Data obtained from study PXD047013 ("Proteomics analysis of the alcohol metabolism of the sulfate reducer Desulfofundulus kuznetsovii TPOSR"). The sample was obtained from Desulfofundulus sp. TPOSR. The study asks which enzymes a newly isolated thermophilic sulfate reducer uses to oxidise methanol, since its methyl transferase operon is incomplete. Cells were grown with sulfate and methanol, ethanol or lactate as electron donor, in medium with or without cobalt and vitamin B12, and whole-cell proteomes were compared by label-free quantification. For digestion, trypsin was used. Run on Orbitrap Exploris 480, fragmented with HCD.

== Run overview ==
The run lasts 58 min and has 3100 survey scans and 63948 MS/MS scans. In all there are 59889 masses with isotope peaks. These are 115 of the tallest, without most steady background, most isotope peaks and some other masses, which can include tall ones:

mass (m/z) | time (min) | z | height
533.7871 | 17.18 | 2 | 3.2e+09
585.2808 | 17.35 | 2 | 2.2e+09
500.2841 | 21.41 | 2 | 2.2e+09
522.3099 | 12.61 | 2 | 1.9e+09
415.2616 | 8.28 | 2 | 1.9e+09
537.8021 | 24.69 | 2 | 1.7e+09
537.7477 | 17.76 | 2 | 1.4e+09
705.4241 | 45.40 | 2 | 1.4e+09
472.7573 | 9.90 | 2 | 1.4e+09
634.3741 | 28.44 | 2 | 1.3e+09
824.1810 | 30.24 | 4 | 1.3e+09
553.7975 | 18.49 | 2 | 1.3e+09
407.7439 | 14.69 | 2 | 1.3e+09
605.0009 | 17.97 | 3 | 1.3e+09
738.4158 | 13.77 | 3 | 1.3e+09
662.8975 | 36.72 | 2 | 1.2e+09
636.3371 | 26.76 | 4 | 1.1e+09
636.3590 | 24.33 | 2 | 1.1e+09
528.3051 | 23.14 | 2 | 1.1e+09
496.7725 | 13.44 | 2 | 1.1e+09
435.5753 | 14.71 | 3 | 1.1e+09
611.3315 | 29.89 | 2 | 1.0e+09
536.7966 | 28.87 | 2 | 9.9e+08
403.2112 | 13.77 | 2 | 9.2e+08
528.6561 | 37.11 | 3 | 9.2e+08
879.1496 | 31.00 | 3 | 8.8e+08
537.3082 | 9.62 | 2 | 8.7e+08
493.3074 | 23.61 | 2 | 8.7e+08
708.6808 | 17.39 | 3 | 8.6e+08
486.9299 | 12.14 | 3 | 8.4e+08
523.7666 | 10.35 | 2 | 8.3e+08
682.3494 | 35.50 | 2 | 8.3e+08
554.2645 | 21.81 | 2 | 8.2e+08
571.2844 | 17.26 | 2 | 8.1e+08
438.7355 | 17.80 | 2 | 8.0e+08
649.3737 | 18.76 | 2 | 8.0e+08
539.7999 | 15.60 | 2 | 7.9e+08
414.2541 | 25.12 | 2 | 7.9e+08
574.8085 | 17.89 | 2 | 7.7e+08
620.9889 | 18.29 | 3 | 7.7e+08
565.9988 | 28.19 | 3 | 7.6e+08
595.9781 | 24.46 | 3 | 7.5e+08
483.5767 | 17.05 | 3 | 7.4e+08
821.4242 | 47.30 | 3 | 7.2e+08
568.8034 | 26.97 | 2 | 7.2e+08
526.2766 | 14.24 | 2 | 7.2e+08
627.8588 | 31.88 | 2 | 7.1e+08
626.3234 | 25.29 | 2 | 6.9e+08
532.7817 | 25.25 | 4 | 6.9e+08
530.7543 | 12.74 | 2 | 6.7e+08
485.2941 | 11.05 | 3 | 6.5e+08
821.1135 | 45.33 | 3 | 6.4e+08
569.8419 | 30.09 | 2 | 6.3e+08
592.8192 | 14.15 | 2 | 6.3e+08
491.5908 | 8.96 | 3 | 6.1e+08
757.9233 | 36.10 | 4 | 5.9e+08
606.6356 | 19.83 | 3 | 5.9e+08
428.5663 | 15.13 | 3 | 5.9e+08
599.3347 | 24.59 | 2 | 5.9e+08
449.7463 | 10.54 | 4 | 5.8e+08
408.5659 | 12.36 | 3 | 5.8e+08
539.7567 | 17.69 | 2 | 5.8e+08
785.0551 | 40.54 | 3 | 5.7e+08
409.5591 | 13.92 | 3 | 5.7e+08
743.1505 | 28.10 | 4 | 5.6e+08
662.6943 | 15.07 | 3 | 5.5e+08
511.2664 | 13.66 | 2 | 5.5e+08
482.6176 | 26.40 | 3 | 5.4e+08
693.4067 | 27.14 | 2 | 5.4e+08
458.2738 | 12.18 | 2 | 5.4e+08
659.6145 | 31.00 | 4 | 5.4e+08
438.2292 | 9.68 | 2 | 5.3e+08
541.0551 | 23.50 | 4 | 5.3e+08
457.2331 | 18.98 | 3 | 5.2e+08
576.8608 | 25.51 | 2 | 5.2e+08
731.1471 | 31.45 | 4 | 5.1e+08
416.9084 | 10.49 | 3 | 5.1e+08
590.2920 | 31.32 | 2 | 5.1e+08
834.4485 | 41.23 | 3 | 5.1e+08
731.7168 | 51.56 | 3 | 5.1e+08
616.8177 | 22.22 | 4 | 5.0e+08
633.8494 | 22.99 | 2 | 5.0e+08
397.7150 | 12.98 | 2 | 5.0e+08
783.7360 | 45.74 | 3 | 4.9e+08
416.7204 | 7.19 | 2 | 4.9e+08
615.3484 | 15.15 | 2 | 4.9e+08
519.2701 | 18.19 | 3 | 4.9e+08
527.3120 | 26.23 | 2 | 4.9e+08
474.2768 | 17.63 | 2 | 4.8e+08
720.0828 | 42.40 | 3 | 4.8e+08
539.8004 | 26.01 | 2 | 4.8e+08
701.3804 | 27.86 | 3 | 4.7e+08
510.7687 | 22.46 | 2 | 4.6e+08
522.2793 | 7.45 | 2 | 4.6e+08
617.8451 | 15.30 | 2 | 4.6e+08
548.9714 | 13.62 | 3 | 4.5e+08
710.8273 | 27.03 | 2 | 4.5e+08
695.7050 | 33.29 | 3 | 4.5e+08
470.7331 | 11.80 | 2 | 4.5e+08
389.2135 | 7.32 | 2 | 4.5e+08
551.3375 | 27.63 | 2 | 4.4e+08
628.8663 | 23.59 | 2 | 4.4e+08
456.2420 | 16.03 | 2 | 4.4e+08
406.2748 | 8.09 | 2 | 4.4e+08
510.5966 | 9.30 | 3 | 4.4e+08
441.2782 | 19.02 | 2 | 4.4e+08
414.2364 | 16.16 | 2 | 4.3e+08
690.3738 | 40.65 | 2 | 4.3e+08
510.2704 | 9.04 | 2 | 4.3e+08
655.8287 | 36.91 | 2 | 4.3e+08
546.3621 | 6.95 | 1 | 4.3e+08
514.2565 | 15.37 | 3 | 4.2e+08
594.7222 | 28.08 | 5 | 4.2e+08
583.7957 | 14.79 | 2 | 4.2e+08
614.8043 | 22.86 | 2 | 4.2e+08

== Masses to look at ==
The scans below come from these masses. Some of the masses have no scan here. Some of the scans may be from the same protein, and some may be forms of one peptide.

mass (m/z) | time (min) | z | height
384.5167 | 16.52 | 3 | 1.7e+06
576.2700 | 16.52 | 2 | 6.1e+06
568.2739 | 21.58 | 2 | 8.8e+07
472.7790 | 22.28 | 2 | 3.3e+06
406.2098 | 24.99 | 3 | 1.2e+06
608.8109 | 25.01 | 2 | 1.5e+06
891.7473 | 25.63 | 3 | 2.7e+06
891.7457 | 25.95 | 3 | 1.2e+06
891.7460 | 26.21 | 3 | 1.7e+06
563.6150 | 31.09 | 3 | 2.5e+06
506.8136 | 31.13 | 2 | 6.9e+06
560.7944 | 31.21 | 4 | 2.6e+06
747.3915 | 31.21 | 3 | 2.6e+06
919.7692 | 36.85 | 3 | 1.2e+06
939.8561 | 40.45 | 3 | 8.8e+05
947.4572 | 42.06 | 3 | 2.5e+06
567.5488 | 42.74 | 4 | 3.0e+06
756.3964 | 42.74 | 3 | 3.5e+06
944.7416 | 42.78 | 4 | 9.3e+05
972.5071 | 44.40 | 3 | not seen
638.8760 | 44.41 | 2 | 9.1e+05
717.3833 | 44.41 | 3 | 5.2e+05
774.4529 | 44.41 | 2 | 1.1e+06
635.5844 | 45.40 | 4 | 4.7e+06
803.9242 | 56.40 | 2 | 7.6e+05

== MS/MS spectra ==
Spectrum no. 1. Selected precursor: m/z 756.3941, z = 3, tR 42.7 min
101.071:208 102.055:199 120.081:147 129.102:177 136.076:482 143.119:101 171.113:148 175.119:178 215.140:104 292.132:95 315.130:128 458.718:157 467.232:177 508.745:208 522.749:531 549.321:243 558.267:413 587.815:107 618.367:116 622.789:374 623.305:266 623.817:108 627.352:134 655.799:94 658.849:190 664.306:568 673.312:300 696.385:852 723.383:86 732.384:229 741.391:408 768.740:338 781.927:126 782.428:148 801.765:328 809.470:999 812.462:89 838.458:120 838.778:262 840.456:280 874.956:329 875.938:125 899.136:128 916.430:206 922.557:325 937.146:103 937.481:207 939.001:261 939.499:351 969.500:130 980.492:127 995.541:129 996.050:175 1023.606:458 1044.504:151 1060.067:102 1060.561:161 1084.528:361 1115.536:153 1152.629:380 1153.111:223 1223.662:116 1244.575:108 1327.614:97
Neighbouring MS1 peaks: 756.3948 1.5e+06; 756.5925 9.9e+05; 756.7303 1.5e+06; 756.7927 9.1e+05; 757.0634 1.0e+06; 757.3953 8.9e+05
Top hit: VALGHHADDQAETILFNFLR
Match probability: 0.99
Identified fragments:
- imm(Q), 101.071
- imm(E), 102.055
- imm(F), 120.081
- a2, 143.119
- b2, 171.113
- y1, 175.119
- TI internal, 215.140
- DQA internal, 315.130
- b9++, 458.718
- b10++, 522.749
- y4, 549.321
- b11++, 558.267
- b12++, 622.789
- b13-H2O++, 664.306
- b13++, 673.312
- y5, 696.385
- y6, 809.470
- b9, 916.430
- y7, 922.557
- y8, 1023.606
- b10, 1044.504
- b11, 1115.536
- y9, 1152.629
- y10, 1223.662
- b12, 1244.575
- b13-H2O, 1327.614

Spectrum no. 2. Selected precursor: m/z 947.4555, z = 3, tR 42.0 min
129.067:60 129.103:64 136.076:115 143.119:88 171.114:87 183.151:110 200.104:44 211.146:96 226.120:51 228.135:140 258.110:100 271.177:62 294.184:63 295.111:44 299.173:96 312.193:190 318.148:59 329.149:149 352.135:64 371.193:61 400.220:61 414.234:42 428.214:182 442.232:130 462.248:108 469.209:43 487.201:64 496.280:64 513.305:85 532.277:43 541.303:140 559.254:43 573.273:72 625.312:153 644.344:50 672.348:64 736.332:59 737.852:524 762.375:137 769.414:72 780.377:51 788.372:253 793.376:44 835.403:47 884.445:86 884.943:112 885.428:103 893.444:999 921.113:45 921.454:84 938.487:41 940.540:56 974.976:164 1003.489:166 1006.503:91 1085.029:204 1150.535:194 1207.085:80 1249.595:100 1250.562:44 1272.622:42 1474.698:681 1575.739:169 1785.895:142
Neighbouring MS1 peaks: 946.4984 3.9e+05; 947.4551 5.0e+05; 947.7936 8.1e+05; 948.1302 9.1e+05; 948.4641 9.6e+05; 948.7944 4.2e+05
Top hit: VAGAEIMYGYPITPQNEIMHYWTR
Match probability: 0.99
Identified fragments:
- AG internal, 129.067
- imm(Y), 136.076
- a2, 143.119
- b2, 171.114
- PI-CO internal, 183.151
- AGA internal, 200.104
- PI internal, 211.146
- PQ internal, 226.120
- b3, 228.135
- GAE internal, 258.110
- a4, 271.177
- PIT-H2O internal, 294.184
- MY internal, 295.111
- b4, 299.173
- PIT internal, 312.193
- GYP internal, 318.148
- AGAE internal, 329.149
- MYG internal, 352.135
- GAEI internal, 371.193
- a5, 400.220
- b5, 428.214
- y3, 462.248
- PQNE internal, 469.209
- a6, 513.305
- b6, 541.303
- y4, 625.312
- a7, 644.344
- b7, 672.348
- y11++, 737.852
- y5, 762.375
- y12++, 788.372
- b8, 835.403
- y14-H2O++, 884.445
- y14-NH3++, 884.943
- y14++, 893.444
- y15++, 974.976
- y16++, 1003.489
- y7, 1006.503
- y17++, 1085.029
- y18++, 1150.535
- y19++, 1207.085
- y9, 1249.595
- y11, 1474.698
- y12, 1575.739
- y14, 1785.895

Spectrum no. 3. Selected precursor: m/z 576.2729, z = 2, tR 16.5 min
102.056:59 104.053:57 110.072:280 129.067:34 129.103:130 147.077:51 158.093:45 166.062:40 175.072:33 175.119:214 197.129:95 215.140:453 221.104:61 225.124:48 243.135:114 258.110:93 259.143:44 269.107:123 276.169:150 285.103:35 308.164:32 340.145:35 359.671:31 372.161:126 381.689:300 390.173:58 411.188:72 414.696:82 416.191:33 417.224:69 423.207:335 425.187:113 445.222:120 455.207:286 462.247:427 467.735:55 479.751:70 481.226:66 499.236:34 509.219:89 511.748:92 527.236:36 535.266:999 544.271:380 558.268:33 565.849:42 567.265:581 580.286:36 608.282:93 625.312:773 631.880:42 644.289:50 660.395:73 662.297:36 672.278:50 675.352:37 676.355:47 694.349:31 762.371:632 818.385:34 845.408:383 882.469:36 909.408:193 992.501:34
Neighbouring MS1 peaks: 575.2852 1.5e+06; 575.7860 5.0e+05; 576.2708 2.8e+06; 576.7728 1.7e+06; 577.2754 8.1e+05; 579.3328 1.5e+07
Relative to scan 2, this peptide measures about 1688.81 Da lighter. Shared peaks include scan 2's y3, y4 and y5.
Top hit: EIM[Oxidation]HYWTR
Match probability: 0.99
Identified fragments:
- a1, 102.056
- imm(M), 104.053
- imm(H), 110.072
- y1-NH3, 158.093
- y1, 175.119
- a2, 215.140
- b2-H2O, 225.124
- b2, 243.135
- y2-NH3, 259.143
- y2, 276.169
- M[Oxidation]H internal, 285.103
- b3-H2O, 372.161
- y5++, 381.689
- b3, 390.173
- y6-CH4SO++, 423.207
- y3-NH3, 445.222
- y6++, 455.207
- y3, 462.247
- y7-CH4SO++, 479.751
- a4, 499.236
- b4-H2O, 509.219
- y7++, 511.748
- b4, 527.236
- p-CH4SO++, 544.271
- p-H2O++, 567.265
- y4-NH3, 608.282
- y4, 625.312
- b5-H2O, 672.278
- y5, 762.371
- y6-CH4SO, 845.408
- y6, 909.408

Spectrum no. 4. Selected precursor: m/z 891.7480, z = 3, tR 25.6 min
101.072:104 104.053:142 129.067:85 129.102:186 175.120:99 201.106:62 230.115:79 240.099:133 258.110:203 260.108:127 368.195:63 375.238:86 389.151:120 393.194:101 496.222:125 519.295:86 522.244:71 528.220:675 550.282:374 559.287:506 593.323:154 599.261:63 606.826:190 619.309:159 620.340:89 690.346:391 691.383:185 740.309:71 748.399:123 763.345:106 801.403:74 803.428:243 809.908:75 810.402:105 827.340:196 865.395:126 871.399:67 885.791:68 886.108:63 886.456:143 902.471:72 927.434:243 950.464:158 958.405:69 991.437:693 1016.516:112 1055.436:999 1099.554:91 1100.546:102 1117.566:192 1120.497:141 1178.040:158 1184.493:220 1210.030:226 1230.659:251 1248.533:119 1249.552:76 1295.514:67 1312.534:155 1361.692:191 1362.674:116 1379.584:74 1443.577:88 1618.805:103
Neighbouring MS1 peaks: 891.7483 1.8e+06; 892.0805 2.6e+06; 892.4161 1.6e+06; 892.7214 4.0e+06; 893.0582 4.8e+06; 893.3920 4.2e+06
Top hit: KAFTATAGPGNTLMQEPMSM[Oxidation]AEAM[Oxidation]R
Match probability: 0.99
Identified fragments:
- imm(Q), 101.072
- imm(M), 104.053
- AG internal, 129.067
- y1, 175.120
- TAG internal, 230.115
- QE-H2O internal, 240.099
- QE internal, 258.110
- MQ internal, 260.108
- MQE internal, 389.151
- y3, 393.194
- y9-CH4SO++, 496.222
- b5, 519.295
- y4, 522.244
- y9++, 528.220
- b12-H2O++, 550.282
- b12++, 559.287
- b13-H2O++, 606.826
- b6, 620.340
- b7, 691.383
- y6, 740.309
- b8, 748.399
- y7-CH4SO, 763.345
- b16++, 809.908
- y7, 827.340
- b10, 902.471
- y9-CH4SO, 991.437
- b11, 1016.516
- y9, 1055.436
- b12-H2O, 1099.554
- b12-NH3, 1100.546
- b12, 1117.566
- y10, 1184.493
- b13, 1230.659
- y11-CH4SO, 1248.533
- y11-NH3, 1295.514
- y11, 1312.534
- b14, 1361.692
- y12-CH4SO, 1379.584
- y12, 1443.577
- b16, 1618.805

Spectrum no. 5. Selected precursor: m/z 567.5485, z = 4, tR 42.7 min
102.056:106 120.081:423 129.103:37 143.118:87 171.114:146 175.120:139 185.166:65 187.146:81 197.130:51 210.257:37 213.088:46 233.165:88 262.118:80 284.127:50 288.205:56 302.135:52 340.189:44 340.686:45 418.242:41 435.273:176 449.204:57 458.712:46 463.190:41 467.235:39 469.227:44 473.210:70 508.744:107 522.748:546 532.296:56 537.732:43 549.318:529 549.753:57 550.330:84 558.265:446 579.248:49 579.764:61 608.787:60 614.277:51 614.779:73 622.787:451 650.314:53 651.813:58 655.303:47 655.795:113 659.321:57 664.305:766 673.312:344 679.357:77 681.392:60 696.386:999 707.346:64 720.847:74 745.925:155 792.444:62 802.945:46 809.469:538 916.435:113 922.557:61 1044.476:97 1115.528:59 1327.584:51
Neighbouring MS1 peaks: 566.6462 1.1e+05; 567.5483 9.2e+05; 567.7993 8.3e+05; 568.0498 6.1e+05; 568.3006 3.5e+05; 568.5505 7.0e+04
The same neutral mass as scan 1, at another charge and at about the same time. Shared peaks include scan 1's b11++, b12++, b13++, y1, y4, y5, y6 and y7.
Top hit: VALGHHADDQAETILFNFLR
Match probability: 0.99
Identified fragments:
- imm(E), 102.056
- imm(F), 120.081
- a2, 143.118
- b2, 171.114
- y1, 175.120
- FN internal, 262.118
- AET-H2O internal, 284.127
- y2, 288.205
- AET internal, 302.135
- y3-NH3, 418.242
- y3, 435.273
- b10++, 522.748
- y4, 549.318
- b11-NH3++, 549.753
- b11++, 558.265
- b12-NH3++, 614.277
- b12-NH3++ isotope, 614.779
- b12++, 622.787
- b13-H2O++, 664.305
- b13++, 673.312
- y5-NH3, 679.357
- y5, 696.386
- b14-H2O++, 720.847
- y6-NH3, 792.444
- y6, 809.469
- b9, 916.435
- y7, 922.557
- b11, 1115.528

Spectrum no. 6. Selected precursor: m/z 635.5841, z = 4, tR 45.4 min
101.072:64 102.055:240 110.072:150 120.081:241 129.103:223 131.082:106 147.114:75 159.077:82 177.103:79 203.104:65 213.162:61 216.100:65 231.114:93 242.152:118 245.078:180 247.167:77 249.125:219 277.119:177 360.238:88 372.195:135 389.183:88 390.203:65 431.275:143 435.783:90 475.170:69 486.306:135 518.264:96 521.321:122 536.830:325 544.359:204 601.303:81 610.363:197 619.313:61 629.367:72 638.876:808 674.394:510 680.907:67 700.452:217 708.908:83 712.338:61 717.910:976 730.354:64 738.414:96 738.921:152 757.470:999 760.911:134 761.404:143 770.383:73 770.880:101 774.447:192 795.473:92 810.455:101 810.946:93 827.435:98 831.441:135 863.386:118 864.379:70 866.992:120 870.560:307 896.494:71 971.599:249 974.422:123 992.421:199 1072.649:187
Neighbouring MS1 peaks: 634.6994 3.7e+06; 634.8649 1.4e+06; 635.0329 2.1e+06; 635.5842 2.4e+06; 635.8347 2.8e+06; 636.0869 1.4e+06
Top hit: EFLQTEDELSAGFTTIGGVLAGRK
Match probability: 0.99
Identified fragments:
- imm(Q), 101.072
- a1, 102.055
- imm(F), 120.081
- y1-H2O, 129.103
- SA-CO internal, 131.082
- y1, 147.114
- SA internal, 159.077
- TT internal, 203.104
- VL internal, 213.162
- SAG internal, 216.100
- LQ internal, 242.152
- ED internal, 245.078
- a2, 249.125
- b2, 277.119
- y3, 360.238
- b3-H2O, 372.195
- b3, 390.203
- y4, 431.275
- y9++, 435.783
- TEDE internal, 475.170
- y10++, 486.306
- b4, 518.264
- y11++, 536.830
- y5, 544.359
- b5-H2O, 601.303
- y12++, 610.363
- b5, 619.313
- y13++, 638.876
- y14++, 674.394
- y7, 700.452
- y15-H2O++, 708.908
- y15++, 717.910
- b6-H2O, 730.354
- y8, 757.470
- y16++, 774.447
- b7, 863.386
- y9, 870.560
- y18++, 896.494
- y10, 971.599
- b8-H2O, 974.422
- b8, 992.421
- y11, 1072.649

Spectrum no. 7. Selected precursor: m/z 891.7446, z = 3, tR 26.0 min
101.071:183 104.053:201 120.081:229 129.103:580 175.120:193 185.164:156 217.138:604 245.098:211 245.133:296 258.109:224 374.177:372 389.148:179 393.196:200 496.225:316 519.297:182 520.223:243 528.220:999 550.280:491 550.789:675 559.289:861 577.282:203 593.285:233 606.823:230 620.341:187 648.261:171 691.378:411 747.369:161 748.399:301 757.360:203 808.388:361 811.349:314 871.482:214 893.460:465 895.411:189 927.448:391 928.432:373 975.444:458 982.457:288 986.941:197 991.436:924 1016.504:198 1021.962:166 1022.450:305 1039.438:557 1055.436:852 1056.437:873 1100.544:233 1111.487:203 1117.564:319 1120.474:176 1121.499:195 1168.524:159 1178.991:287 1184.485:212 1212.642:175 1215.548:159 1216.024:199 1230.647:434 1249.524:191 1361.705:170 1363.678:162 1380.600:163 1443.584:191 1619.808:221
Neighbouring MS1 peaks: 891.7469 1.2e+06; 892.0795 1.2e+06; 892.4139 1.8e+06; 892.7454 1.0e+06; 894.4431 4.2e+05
The same precursor as scan 4 and at about the same time. A modification may sit on another residue here, which would move the fragments between the two sites. The peaks in common include scan 4's b13, b14, y1, y3, y9, y9++, y10 and y12.
Top hit: KAFTATAGPGNTLMQEPM[Oxidation]SMAEAM[Oxidation]R
Match probability: 0.60
Competing matches: KAFTATAGPGNTLMQEPM[Oxidation]SM[Oxidation]AEAMR (0.35)
These differ only in where the modification sits.
Identified fragments, assuming the first:
- imm(Q), 101.071
- imm(M), 104.053
- imm(F), 120.081
- y1, 175.120
- LM-CO internal, 217.138
- PM[Oxidation] internal, 245.098
- LM internal, 245.133
- QE internal, 258.109
- MQE internal, 389.148
- y3, 393.196
- y9-CH4SO++, 496.225
- b5, 519.297
- y9++, 528.220
- b12-H2O++, 550.280
- b12++, 559.289
- b13-H2O++, 606.823
- b6, 620.341
- y11-NH3++, 648.261
- b7, 691.378
- b8, 748.399
- y7, 811.349
- b19++, 975.444
- y9-CH4SO, 991.436
- b11, 1016.504
- y9, 1055.436
- y9 isotope, 1056.437
- b12-NH3, 1100.544
- b12, 1117.564
- y10-CH4SO, 1120.474
- y10, 1184.485
- b13-H2O, 1212.642
- b13, 1230.647
- b14, 1361.705
- y12, 1443.584

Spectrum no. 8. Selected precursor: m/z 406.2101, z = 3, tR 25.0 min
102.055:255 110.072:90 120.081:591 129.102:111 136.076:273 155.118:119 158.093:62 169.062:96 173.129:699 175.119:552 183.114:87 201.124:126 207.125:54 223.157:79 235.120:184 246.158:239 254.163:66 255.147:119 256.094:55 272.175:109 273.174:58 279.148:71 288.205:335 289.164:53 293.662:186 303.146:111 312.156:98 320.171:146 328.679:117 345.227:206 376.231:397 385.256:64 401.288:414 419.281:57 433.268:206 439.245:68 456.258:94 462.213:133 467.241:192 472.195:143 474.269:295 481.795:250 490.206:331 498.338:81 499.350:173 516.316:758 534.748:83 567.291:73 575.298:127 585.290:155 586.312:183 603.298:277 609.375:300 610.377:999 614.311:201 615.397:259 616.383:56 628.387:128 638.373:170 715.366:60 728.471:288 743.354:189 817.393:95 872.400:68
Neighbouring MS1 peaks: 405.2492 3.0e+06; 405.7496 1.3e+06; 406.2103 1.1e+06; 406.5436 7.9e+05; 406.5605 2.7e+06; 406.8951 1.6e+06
Top hit: YRFFEEVAR
Match probability: 0.99
Identified fragments:
- imm(E), 102.055
- imm(F), 120.081
- imm(Y), 136.076
- y1-NH3, 158.093
- y1, 175.119
- y2, 246.158
- b2-NH3, 303.146
- b2, 320.171
- y3, 345.227
- a3, 439.245
- y4-H2O, 456.258
- b3, 467.241
- y4, 474.269
- a4, 586.312
- b4, 614.311
- b5, 743.354
- b6, 872.400

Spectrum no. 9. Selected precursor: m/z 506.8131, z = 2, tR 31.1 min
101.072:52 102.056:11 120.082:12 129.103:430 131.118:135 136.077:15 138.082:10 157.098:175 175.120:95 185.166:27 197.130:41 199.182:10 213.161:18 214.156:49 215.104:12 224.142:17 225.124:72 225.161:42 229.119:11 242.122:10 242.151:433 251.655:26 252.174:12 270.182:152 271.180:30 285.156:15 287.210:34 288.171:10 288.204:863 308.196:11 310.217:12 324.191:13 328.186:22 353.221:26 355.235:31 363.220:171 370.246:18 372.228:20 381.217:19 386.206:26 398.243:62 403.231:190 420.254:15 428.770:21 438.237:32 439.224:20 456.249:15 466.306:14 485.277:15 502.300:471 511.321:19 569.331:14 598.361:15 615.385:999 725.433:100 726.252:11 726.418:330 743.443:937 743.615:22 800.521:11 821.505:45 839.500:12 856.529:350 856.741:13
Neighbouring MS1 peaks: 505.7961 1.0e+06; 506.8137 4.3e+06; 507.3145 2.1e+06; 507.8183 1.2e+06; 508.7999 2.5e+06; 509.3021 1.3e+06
Top hit: GVIQIVDLR
Match probability: 0.99
Identified fragments:
- imm(Q), 101.072
- a2, 129.103
- b2, 157.098
- y1, 175.120
- VI-CO internal, 185.166
- VI internal, 213.161
- IQ-CO internal, 214.156
- VD internal, 215.104
- DL internal, 229.119
- IQ internal, 242.151
- y4++, 251.655
- b3-H2O, 252.174
- b3, 270.182
- y2-NH3, 271.180
- y2, 288.204
- y5++, 308.196
- IVD internal, 328.186
- IQI internal, 355.235
- y6-H2O++, 363.220
- a4, 370.246
- y6++, 372.228
- b4-NH3, 381.217
- y3-NH3, 386.206
- b4, 398.243
- y3, 403.231
- y7-NH3++, 420.254
- y7++, 428.770
- QIVD internal, 456.249
- y4-NH3, 485.277
- y4, 502.300
- b5, 511.321
- y5-NH3, 598.361
- y5, 615.385
- y6-NH3, 726.418
- y6, 743.443
- y7-NH3, 839.500
- y7, 856.529

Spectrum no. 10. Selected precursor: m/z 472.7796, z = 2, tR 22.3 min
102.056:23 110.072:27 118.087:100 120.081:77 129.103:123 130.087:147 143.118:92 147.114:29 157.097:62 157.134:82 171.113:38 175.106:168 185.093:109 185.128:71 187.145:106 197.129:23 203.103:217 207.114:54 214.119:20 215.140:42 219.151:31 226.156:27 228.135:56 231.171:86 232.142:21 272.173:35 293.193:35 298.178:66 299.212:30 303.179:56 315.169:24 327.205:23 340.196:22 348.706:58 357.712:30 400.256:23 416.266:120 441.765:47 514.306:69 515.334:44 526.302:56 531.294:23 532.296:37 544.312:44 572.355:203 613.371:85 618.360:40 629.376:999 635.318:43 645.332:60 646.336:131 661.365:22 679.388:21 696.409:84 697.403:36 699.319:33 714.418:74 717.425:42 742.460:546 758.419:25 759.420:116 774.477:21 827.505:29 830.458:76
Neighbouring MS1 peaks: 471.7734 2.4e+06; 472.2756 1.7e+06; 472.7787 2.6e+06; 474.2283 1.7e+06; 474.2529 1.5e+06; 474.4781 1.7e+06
Top hit: TTIGGVLAGR
Match probability: 0.99
Identified fragments:
- GV-CO internal, 129.103
- IG-CO internal, 143.118
- GV internal, 157.097
- LA-CO internal, 157.134
- IG internal, 171.113
- a2, 175.106
- b2-H2O, 185.093
- LA internal, 185.128
- TI-CO internal, 187.145
- TI-H2O internal, 197.129
- b2, 203.103
- GGV internal, 214.119
- TI internal, 215.140
- IGG internal, 228.135
- y2, 232.142
- b3-H2O, 298.178
- y3, 303.179
- IGGV internal, 327.205
- y4, 416.266
- y5, 515.334
- y6, 572.355
- y7, 629.376
- y8, 742.460

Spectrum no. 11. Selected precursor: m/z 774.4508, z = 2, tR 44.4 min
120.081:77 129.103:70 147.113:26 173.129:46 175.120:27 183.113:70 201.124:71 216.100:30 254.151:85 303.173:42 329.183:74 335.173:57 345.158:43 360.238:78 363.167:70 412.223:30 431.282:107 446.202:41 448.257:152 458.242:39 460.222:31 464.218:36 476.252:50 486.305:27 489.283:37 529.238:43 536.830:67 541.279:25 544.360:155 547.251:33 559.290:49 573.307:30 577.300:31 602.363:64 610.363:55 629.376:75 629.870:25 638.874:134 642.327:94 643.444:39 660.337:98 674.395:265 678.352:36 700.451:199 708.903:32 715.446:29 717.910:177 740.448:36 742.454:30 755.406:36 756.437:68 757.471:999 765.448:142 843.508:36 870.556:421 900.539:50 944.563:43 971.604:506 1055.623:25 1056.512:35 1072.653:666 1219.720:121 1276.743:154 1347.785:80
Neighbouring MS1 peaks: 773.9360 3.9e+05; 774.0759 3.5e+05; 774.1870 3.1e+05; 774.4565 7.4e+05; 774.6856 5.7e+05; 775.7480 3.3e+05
Against scan 6, the neutral mass is about 991.42 Da lighter. Shared peaks include that scan's y10, y10++, y11, y11++, y12++, y13++, y14++ and y15++.
Top hit: LSAGFTTIGGVLAGRK
Match probability: 0.99
Identified fragments:
- imm(F), 120.081
- y1-H2O, 129.103
- y1, 147.113
- a2, 173.129
- b2-H2O, 183.113
- b2, 201.124
- SAG internal, 216.100
- b3-H2O, 254.151
- b4, 329.183
- y3, 360.238
- SAGF internal, 363.167
- a5, 448.257
- b5-H2O, 458.242
- b5, 476.252
- y10++, 486.305
- y11++, 536.830
- y5, 544.360
- b6-H2O, 559.290
- b6, 577.300
- y12++, 610.363
- y13-H2O++, 629.870
- y13++, 638.874
- b7-H2O, 660.337
- y14++, 674.395
- b7, 678.352
- y7, 700.451
- y15-H2O++, 708.903
- y15++, 717.910
- y8-NH3, 740.448
- y8, 757.471
- p-H2O++, 765.448
- y9, 870.556
- y10, 971.604
- y11-NH3, 1055.623
- y11, 1072.653
- y12, 1219.720
- y13, 1276.743
- y14, 1347.785

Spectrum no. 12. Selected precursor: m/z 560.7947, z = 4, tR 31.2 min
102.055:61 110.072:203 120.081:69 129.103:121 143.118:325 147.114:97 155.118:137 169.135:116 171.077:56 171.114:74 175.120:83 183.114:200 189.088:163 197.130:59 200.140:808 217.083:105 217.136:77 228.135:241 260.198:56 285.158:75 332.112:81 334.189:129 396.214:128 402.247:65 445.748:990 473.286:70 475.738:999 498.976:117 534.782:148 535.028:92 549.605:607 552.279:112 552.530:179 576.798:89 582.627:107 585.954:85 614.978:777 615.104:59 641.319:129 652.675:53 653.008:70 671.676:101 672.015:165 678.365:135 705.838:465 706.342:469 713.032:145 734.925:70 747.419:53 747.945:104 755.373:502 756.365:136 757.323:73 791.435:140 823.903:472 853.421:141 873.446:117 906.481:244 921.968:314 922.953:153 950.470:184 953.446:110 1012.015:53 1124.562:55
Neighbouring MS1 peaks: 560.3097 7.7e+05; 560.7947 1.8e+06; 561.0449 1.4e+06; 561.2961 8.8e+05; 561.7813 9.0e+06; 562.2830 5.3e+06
Top hit: SLGLPVYVEEFDVPAYRER selected as M+1
Match probability: 0.90
Identified fragments:
- imm(E), 102.055
- imm(F), 120.081
- y1, 175.120
- b2-H2O, 183.114
- y6++, 396.214
- y7++, 445.748
- y9++, 576.798
- y10++, 641.319
- y11++, 705.838
- y11++ isotope, 706.342
- y12++, 755.373

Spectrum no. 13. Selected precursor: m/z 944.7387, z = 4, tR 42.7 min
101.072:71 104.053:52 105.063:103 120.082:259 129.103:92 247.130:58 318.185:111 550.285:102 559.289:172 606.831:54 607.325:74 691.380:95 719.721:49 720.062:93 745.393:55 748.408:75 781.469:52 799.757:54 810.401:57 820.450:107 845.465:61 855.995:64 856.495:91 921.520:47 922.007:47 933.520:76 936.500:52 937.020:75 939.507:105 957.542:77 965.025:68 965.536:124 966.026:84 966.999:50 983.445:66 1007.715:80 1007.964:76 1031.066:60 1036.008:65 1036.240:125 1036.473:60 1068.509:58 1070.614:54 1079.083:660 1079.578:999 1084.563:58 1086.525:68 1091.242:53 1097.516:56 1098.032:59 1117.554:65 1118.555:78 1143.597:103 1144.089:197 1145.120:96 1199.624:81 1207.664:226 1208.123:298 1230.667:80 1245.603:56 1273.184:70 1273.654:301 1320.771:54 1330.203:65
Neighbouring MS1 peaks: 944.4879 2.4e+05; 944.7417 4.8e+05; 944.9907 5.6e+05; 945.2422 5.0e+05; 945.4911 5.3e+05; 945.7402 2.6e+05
Top hit: KAFTATAGPGNTLMQEPMSMAEAMRLPTVVVIQ[Deamidated]QR
Match probability: 0.35
Competing matches: KAFTATAGPGNTLMQEPMSMAEAMRLPTVVVIQQ[Deamidated]R (0.30); KAFTATAGPGNTLMQ[Deamidated]EPMSMAEAMRLPTVVVIQQR (0.15)
These differ only in where the modification sits.
Identified fragments, assuming the first:
- imm(Q), 101.072
- imm(M), 104.053
- imm(F), 120.082
- b12-H2O++, 550.285
- b12++, 559.289
- b13-H2O++, 606.831
- b13-NH3++, 607.325
- b7, 691.380
- y19+++, 720.062
- b15++, 745.393
- b8, 748.408
- b9, 845.465
- y15++, 856.495
- y16++, 922.007
- y17++, 965.536
- b21++, 1068.509
- y19++, 1079.578
- y30+++, 1086.525
- b12, 1117.554
- b12 isotope, 1118.555
- y20++, 1144.089
- y21-NH3++, 1199.624
- y21++, 1208.123
- b13, 1230.667
- y22++, 1273.654
- y23++, 1330.203

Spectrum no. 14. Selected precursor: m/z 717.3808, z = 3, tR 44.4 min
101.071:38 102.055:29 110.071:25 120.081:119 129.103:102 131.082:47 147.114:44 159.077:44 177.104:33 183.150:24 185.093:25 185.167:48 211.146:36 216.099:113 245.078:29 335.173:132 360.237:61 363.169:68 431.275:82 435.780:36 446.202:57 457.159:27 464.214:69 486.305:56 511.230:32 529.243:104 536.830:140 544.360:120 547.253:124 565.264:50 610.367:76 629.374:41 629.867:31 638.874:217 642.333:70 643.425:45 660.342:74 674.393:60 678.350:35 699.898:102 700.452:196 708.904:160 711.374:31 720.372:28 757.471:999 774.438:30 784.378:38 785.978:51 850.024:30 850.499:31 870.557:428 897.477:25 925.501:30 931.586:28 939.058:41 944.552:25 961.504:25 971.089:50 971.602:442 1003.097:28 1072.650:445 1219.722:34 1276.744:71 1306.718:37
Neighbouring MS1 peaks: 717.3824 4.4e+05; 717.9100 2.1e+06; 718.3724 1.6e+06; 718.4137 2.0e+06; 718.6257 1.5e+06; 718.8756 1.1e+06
Against scan 6, the neutral mass is about 389.19 Da lighter. Shared peaks include that scan's y9++, y10, y10++, y11, y11++, y12++, y13++ and y14++.
Top hit: QTEDELSAGFTTIGGVLAGRK
Match probability: 0.99
Identified fragments:
- a1, 101.071
- imm(E), 102.055
- imm(F), 120.081
- y1-H2O, 129.103
- SA-CO internal, 131.082
- y1, 147.114
- SA internal, 159.077
- SAG internal, 216.099
- ED internal, 245.078
- y3, 360.237
- SAGF internal, 363.169
- y4, 431.275
- y9++, 435.780
- b4-NH3, 457.159
- y10++, 486.305
- y11++, 536.830
- y5, 544.360
- y12++, 610.367
- y13-H2O++, 629.867
- y13++, 638.874
- y6, 643.425
- y14++, 674.393
- y7, 700.452
- y15-H2O++, 708.904
- p-H2O+++, 711.374
- y8, 757.471
- y9, 870.557
- y10, 971.602
- y11, 1072.650
- y12, 1219.722
- y13, 1276.744

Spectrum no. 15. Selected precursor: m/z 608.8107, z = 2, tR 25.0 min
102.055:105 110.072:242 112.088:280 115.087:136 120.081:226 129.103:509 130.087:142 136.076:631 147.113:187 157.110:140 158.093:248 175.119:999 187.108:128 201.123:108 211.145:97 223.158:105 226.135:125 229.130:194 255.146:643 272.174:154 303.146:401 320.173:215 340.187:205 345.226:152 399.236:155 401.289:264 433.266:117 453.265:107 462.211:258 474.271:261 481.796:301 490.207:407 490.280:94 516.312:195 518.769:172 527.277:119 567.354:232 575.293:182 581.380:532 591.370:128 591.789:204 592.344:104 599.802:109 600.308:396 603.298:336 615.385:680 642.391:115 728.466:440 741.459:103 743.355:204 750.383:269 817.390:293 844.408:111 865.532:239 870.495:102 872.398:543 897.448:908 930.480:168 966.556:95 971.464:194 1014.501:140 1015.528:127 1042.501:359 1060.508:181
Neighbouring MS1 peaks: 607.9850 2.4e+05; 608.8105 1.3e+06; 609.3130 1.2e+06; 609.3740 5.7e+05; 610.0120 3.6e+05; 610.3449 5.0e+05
Same neutral mass as scan 8, in a different charge state and at about the same time. The peaks in common include scan 8's b2, b5, b6, y1, y3 and y4.
Top hit: YRFFEEVAR
Match probability: 0.99
Identified fragments:
- imm(E), 102.055
- imm(R-NH3), 112.088
- imm(F), 120.081
- imm(Y), 136.076
- y1-H2O, 157.110
- y1-NH3, 158.093
- y1, 175.119
- y2-NH3, 229.130
- b2-NH3, 303.146
- b2, 320.173
- y3, 345.226
- y4, 474.271
- y8-NH3++, 518.769
- y8++, 527.277
- p-H2O++, 599.802
- b5, 743.355
- y6, 750.383
- a6, 844.408
- b6, 872.398
- y7, 897.448
- b7, 971.464
- b8, 1042.501

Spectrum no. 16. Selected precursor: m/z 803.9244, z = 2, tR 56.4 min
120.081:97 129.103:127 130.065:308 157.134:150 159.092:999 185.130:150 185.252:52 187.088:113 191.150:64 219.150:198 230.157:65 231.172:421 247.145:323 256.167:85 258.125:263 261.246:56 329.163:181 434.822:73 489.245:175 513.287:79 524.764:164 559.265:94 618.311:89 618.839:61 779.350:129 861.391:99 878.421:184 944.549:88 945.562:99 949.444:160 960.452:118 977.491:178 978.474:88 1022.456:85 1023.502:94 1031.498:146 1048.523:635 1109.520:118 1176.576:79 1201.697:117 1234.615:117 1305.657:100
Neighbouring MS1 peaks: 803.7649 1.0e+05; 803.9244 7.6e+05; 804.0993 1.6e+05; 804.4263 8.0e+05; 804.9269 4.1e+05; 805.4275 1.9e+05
Top hit: VFMTGNEVVAWAALV
Match probability: 0.99
Identified fragments:
- imm(F), 120.081
- AL-CO internal, 157.134
- imm(W), 159.092
- AL internal, 185.130
- a2, 219.150
- y2, 231.172
- b2, 247.145
- AAL internal, 256.167
- AW internal, 258.125
- AWA internal, 329.163
- b7, 779.350
- b8-NH3, 861.391
- b8, 878.421
- b9-NH3, 960.452
- b9, 977.491
- b10-NH3, 1031.498
- b10, 1048.523
- b11, 1234.615
- b12, 1305.657

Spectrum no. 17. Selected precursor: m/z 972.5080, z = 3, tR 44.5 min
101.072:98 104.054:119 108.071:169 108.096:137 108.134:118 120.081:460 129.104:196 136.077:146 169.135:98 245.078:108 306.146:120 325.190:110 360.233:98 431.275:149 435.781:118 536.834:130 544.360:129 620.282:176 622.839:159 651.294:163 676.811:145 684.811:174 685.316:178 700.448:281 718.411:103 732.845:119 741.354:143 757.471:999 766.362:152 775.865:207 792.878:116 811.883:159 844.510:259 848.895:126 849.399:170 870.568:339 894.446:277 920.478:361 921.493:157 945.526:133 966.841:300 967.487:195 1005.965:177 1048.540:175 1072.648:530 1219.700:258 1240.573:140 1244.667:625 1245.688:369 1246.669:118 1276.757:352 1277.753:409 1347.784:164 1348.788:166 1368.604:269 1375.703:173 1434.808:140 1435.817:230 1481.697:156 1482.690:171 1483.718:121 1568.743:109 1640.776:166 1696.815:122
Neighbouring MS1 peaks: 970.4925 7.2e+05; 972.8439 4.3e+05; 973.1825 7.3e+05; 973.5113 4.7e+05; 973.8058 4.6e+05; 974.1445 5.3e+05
Top hit: none found

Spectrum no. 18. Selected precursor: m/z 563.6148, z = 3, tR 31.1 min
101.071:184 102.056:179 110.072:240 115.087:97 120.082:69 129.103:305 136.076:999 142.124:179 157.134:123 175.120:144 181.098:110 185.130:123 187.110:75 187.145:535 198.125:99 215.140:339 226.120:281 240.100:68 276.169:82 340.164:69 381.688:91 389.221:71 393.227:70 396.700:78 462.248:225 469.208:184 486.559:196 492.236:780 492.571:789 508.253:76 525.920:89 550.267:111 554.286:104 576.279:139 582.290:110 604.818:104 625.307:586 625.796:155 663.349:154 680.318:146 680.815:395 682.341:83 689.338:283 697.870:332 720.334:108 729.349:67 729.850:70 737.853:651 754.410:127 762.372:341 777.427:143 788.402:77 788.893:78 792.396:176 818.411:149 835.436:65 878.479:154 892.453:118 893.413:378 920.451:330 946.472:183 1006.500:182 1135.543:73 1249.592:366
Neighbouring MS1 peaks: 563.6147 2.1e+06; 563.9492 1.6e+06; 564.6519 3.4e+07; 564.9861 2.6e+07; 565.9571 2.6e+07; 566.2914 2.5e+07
Relative to scan 2, this peptide measures about 1151.52 Da lighter. The peaks in common include that scan's y3, y4, y5, y7, y9 and y11++.
Top hit: ITPQNEIMHYWTR
Match probability: 0.99
Identified fragments:
- imm(Q), 101.071
- imm(E), 102.056
- imm(H), 110.072
- imm(Y), 136.076
- y1, 175.120
- a2, 187.145
- PQ-CO internal, 198.125
- b2, 215.140
- PQ internal, 226.120
- y2, 276.169
- PQN internal, 340.164
- y5++, 381.688
- y3, 462.248
- PQNE internal, 469.208
- y11+++, 492.236
- y11+++ isotope, 492.571
- y12+++, 525.920
- PQNEI internal, 582.290
- y4, 625.307
- y10-H2O++, 680.318
- y10-NH3++, 680.815
- y11++, 737.853
- y5, 762.372
- y6, 893.413
- y7, 1006.500
- y8, 1135.543
- y9, 1249.592

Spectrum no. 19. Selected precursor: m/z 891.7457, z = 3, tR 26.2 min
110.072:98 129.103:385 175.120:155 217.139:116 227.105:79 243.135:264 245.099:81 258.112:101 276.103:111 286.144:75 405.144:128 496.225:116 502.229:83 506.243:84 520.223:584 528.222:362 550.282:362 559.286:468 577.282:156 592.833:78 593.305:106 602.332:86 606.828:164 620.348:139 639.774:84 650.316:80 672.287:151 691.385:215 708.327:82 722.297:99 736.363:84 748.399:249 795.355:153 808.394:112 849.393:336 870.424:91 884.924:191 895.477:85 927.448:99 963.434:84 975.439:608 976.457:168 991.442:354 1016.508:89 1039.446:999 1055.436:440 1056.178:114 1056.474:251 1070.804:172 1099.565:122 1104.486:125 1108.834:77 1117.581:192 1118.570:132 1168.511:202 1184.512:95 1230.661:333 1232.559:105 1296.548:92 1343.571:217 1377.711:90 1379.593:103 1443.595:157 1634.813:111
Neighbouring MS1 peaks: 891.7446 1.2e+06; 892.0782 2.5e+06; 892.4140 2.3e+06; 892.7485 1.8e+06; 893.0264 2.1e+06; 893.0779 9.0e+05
Same precursor as scan 4. A modification may sit on another residue here, which would move the fragments between the two sites. Shared peaks include that scan's b7, b8, b11, b12, b12++, b13, y1 and y12.
Top hit: KAFTATAGPGNTLM[Oxidation]QEPM[Oxidation]SMAEAMR
Match probability: 0.99
Identified fragments:
- y1, 175.120
- EP internal, 227.105
- PM[Oxidation] internal, 245.099
- QE internal, 258.112
- M[Oxidation]Q internal, 276.103
- M[Oxidation]QE internal, 405.144
- y4, 506.243
- y9++, 520.223
- b12-H2O++, 550.282
- b12++, 559.286
- y5, 577.282
- b6-H2O, 602.332
- b13-H2O++, 606.828
- b6, 620.348
- y11-H2O++, 639.774
- b7, 691.385
- y6, 708.327
- y12++, 722.297
- b8, 748.399
- y7, 795.355
- p-CH4SO+++, 870.424
- y17++, 963.434
- b11, 1016.508
- y9, 1039.446
- b12-H2O, 1099.565
- y21-H2O++, 1104.486
- b12, 1117.581
- y10, 1168.511
- b13, 1230.661
- y11-CH4SO, 1232.559
- y11, 1296.548
- b14, 1377.711
- y12-CH4SO, 1379.593
- y12, 1443.595
- b16, 1634.813

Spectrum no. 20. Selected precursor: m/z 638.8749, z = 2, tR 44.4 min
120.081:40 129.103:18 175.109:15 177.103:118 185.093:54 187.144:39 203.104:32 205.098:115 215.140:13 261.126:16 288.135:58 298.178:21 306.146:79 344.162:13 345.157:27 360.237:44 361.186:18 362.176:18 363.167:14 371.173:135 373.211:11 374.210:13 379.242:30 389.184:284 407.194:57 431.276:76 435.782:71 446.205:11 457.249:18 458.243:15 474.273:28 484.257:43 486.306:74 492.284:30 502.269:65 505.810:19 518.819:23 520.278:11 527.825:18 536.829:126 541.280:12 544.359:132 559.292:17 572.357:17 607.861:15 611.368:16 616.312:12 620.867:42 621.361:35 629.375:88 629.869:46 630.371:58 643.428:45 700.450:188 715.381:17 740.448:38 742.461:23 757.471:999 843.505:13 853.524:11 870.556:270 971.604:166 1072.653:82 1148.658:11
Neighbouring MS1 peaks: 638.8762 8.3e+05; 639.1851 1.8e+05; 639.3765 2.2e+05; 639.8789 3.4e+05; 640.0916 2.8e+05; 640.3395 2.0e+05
Against scan 11, the neutral mass is about 271.15 Da lighter. The two peak together, so the shorter may have broken off the longer in the ion source. The peaks in common include that scan's y5, y7, y8, y9, y10, y10++, y11 and y11++. Shifted by that mass: that scan's b5 to 205.098 (b2 here), b6 to 306.146 (b3 here), b7 to 407.194 (b4 here).
Top hit: GFTTIGGVLAGRK
Match probability: 0.99
Identified fragments:
- imm(F), 120.081
- y1-H2O, 129.103
- TT-CO internal, 175.109
- a2, 177.103
- TT-H2O internal, 185.093
- TI-CO internal, 187.144
- TT internal, 203.104
- b2, 205.098
- TI internal, 215.140
- b3-H2O, 288.135
- b3, 306.146
- y3, 360.237
- TTIG internal, 373.211
- y8++, 379.242
- b4-H2O, 389.184
- b4, 407.194
- y4, 431.276
- y9++, 435.782
- y10++, 486.306
- a5, 492.284
- b5-H2O, 502.269
- b5, 520.278
- y11-H2O++, 527.825
- y11++, 536.829
- y5, 544.359
- b6-H2O, 559.292
- b7-H2O, 616.312
- p-H2O++, 629.869
- p-H2O++ isotope, 630.371
- y6, 643.428
- y7, 700.450
- b8-H2O, 715.381
- y8-NH3, 740.448
- y8, 757.471
- y9-NH3, 853.524
- y9, 870.556
- y10, 971.604
- y11, 1072.653

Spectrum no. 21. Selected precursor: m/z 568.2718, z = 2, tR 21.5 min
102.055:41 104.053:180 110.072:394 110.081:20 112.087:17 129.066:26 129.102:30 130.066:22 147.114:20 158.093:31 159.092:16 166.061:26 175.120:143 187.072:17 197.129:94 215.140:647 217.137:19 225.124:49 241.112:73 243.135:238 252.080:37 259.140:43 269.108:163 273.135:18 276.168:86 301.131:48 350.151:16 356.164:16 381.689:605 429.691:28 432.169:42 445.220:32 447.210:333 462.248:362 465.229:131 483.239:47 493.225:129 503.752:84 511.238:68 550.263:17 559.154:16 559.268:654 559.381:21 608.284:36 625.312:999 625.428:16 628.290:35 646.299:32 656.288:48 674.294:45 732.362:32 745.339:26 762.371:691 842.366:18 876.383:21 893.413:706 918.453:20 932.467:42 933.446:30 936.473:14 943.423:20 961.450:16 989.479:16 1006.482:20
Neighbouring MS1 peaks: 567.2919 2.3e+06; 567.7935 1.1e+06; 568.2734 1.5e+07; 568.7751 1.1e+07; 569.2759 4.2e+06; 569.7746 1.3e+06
Compared with scan 3, the neutral mass is about 16.00 Da lighter. The peaks in common include scan 3's b2, y1, y2, y3, y4, y5 and y5++. Shifted by that mass, divided by the ion's charge: that scan's b4 to 511.238, y6 to 893.413, y6++ to 447.210, y7++ to 503.752.
Top hit: EIMHYWTR
Match probability: 0.99
Identified fragments:
- a1, 102.055
- imm(M), 104.053
- imm(H), 110.072
- imm(R-NH3), 112.087
- y1-NH3, 158.093
- imm(W), 159.092
- y1, 175.120
- a2, 215.140
- b2-H2O, 225.124
- MH-CO internal, 241.112
- b2, 243.135
- y2-NH3, 259.140
- MH internal, 269.108
- HY-CO internal, 273.135
- y2, 276.168
- HY internal, 301.131
- YW internal, 350.151
- b3-H2O, 356.164
- y5++, 381.689
- MHY internal, 432.169
- y3-NH3, 445.220
- y6++, 447.210
- y3, 462.248
- a4, 483.239
- b4-H2O, 493.225
- y7++, 503.752
- b4, 511.238
- p-H2O++, 559.268
- y4-NH3, 608.284
- y4, 625.312
- b5-H2O, 656.288
- b5, 674.294
- y5-NH3, 745.339
- y5, 762.371
- b6-H2O, 842.366
- y6-NH3, 876.383
- y6, 893.413
- b7-H2O, 943.423
- y7-NH3, 989.479

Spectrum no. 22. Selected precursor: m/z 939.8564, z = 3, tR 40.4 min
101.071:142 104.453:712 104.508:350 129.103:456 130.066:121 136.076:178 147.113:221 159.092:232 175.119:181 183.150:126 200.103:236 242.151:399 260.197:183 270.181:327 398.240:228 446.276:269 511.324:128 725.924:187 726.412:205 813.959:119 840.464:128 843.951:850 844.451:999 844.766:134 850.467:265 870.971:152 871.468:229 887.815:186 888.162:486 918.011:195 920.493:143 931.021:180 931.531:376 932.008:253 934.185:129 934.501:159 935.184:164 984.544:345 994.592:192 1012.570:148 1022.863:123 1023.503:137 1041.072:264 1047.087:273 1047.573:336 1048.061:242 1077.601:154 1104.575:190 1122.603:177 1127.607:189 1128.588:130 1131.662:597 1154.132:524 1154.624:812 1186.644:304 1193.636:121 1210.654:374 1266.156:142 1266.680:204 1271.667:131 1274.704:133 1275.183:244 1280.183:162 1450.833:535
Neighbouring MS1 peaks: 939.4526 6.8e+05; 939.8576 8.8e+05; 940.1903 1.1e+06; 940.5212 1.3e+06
Compared with scan 9, this peptide measures about 1804.94 Da heavier. Recurring here: scan 9's b3, b4 and b5. Moved by the same mass, divided by the ion's charge: that scan's y4++ to 1154.132 (y19++ here), y5++ to 1210.654 (y20++ here), y6++ to 1274.704 (y21++ here).
Top hit: GVIQIVDLRHPPTAQDVQLYQWLK
Match probability: 0.99
Identified fragments:
- imm(Q), 101.071
- a2, 129.103
- imm(Y), 136.076
- y1, 147.113
- imm(W), 159.092
- AQ internal, 200.103
- IQ internal, 242.151
- y2, 260.197
- b3, 270.181
- b4, 398.240
- y3, 446.276
- b5, 511.324
- y14++, 843.951
- y14++ isotope, 844.451
- y6, 850.467
- b16++, 870.971
- b16++ isotope, 871.468
- y22+++, 887.815
- b17++, 920.493
- p-NH3+++, 934.185
- b18++, 984.544
- b9, 994.592
- b19++, 1041.072
- y17++, 1047.087
- y8, 1077.601
- y18++, 1104.575
- b20++, 1122.603
- b10, 1131.662
- y19++, 1154.132
- y19++ isotope, 1154.624
- b21++, 1186.644
- y20++, 1210.654
- y21-NH3++, 1266.156
- y21++, 1274.704

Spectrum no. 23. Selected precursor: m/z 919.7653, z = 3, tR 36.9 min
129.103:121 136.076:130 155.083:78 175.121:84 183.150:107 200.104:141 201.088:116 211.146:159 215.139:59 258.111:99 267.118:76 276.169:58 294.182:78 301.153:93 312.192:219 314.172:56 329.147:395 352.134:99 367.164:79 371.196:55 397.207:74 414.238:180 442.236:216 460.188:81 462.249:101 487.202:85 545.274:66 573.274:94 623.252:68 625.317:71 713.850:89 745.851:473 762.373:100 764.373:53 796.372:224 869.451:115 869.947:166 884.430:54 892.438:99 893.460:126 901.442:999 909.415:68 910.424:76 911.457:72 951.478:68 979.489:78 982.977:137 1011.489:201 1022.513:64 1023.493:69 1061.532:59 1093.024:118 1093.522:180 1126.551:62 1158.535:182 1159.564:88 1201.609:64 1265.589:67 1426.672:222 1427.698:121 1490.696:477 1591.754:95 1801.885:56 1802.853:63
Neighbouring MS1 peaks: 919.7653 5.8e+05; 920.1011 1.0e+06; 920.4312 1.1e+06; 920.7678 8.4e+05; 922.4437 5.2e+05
Relative to scan 3, the neutral mass is about 1605.74 Da heavier. Recurring here: scan 3's y1, y2, y3, y4, y5 and y6.
Top hit: AGAEIMYGYPITPQNEIM[Oxidation]HYWTR
Match probability: 0.99
Identified fragments:
- imm(Y), 136.076
- y1, 175.121
- PI-CO internal, 183.150
- b3, 200.104
- AE internal, 201.088
- PI internal, 211.146
- IT internal, 215.139
- GAE internal, 258.111
- y2, 276.169
- PIT-H2O internal, 294.182
- a4, 301.153
- PIT internal, 312.192
- AEI internal, 314.172
- b4, 329.147
- MYG internal, 352.134
- GAEI internal, 371.196
- a5, 414.238
- b5, 442.236
- y3, 462.249
- b6, 573.274
- y4, 625.317
- y11-CH4SO++, 713.850
- y11++, 745.851
- y5, 762.373
- y12-CH4SO++, 764.373
- y12++, 796.372
- y14-CH4SO++, 869.451
- y14-CH4SO++ isotope, 869.947
- y14-H2O++, 892.438
- y14++, 901.442
- y6, 909.415
- y6 isotope, 910.424
- y16-CH4SO++, 979.489
- y15++, 982.977
- y16++, 1011.489
- y17++, 1093.024
- y17++ isotope, 1093.522
- y18++, 1158.535
- y9, 1265.589
- y11, 1490.696
- y12, 1591.754
- y14, 1801.885

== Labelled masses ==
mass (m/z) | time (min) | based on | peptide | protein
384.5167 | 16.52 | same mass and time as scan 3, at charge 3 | EIM[Oxidation]HYWTR | 2-oxoglutarate ferredoxin oxidoreductase subunit alpha (A0A1M6HUB1)
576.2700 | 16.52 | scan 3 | EIM[Oxidation]HYWTR | 2-oxoglutarate ferredoxin oxidoreductase subunit alpha (A0A1M6HUB1)
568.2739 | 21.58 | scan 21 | EIMHYWTR | 2-oxoglutarate ferredoxin oxidoreductase subunit alpha (A0A1M6HUB1)
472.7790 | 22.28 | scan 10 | TTIGGVLAGR | a variant or close relative of 2-oxoglutarate ferredoxin oxidoreductase subunit alpha (A0A1M6HUB1)
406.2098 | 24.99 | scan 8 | YRFFEEVAR | tilS
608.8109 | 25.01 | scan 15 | YRFFEEVAR | tilS
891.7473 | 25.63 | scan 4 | KAFTATAGPGNTLMQEPMSM[Oxidation]AEAM[Oxidation]R | 2-oxoglutarate ferredoxin oxidoreductase subunit alpha (A0A1M6HUB1)
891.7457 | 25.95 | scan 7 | KAFTATAGPGNTLMQEPM[Oxidation]SMAEAM[Oxidation]R (site uncertain) | 2-oxoglutarate ferredoxin oxidoreductase subunit alpha (A0A1M6HUB1)
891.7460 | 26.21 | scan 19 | KAFTATAGPGNTLM[Oxidation]QEPM[Oxidation]SMAEAMR | 2-oxoglutarate ferredoxin oxidoreductase subunit alpha (A0A1M6HUB1)
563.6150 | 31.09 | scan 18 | ITPQNEIMHYWTR | 2-oxoglutarate ferredoxin oxidoreductase subunit alpha (A0A1M6HUB1)
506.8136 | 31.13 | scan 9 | GVIQIVDLR | engB
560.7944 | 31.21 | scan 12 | SLGLPVYVEEFDVPAYRER selected as M+1 | tilS
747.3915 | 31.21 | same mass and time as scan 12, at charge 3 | SLGLPVYVEEFDVPAYRER selected as M+1 | tilS
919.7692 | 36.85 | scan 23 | AGAEIMYGYPITPQNEIM[Oxidation]HYWTR | 2-oxoglutarate ferredoxin oxidoreductase subunit alpha (A0A1M6HUB1)
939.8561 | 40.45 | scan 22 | GVIQIVDLRHPPTAQDVQLYQWLK | engB
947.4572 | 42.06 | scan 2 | VAGAEIMYGYPITPQNEIMHYWTR | 2-oxoglutarate ferredoxin oxidoreductase subunit alpha (A0A1M6HUB1)
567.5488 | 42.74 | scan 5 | VALGHHADDQAETILFNFLR | tilS
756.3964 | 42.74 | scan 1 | VALGHHADDQAETILFNFLR | tilS
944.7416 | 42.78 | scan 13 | KAFTATAGPGNTLMQEPMSMAEAMRLPTVVVIQ[Deamidated]QR (only a guess) | 2-oxoglutarate ferredoxin oxidoreductase subunit alpha (A0A1M6HUB1), if the peptide is right
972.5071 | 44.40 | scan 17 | not assigned | -
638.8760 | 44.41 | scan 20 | GFTTIGGVLAGRK | a variant or close relative of 2-oxoglutarate ferredoxin oxidoreductase subunit alpha (A0A1M6HUB1)
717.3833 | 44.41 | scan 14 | QTEDELSAGFTTIGGVLAGRK | a variant or close relative of 2-oxoglutarate ferredoxin oxidoreductase subunit alpha (A0A1M6HUB1)
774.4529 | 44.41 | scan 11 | LSAGFTTIGGVLAGRK | a variant or close relative of 2-oxoglutarate ferredoxin oxidoreductase subunit alpha (A0A1M6HUB1)
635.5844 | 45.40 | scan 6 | EFLQTEDELSAGFTTIGGVLAGRK | a variant or close relative of 2-oxoglutarate ferredoxin oxidoreductase subunit alpha (A0A1M6HUB1)
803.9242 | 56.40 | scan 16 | VFMTGNEVVAWAALV | 2-oxoglutarate ferredoxin oxidoreductase subunit alpha (A0A1M6HUB1)

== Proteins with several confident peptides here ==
- Scans 1, 5, 8, 12 and 15: 3 peptides of tRNA(Ile)-lysidine synthase (tilS, A0A1M6DXX4, Desulfofundulus thermosubterraneus). These scans cover residues 78-96, 110-118 and 125-144 of its 469 residues.
- Scans 2, 3, 4, 6, 7, 10, 11, 14, 16, 18, 19, 20, 21 and 23: 11 peptides of 2-oxoglutarate ferredoxin oxidoreductase subunit alpha (SAMN02745219_02100, A0A1M6HUB1, Desulfofundulus thermosubterraneus) or of its close relatives. Scan 13 may belong here too.
- Scans 9 and 22: 2 peptides of Probable GTP-binding protein EngB (engB, A0A1M6FKR1, Desulfofundulus thermosubterraneus). These scans cover residues 108-131 of its 194 residues.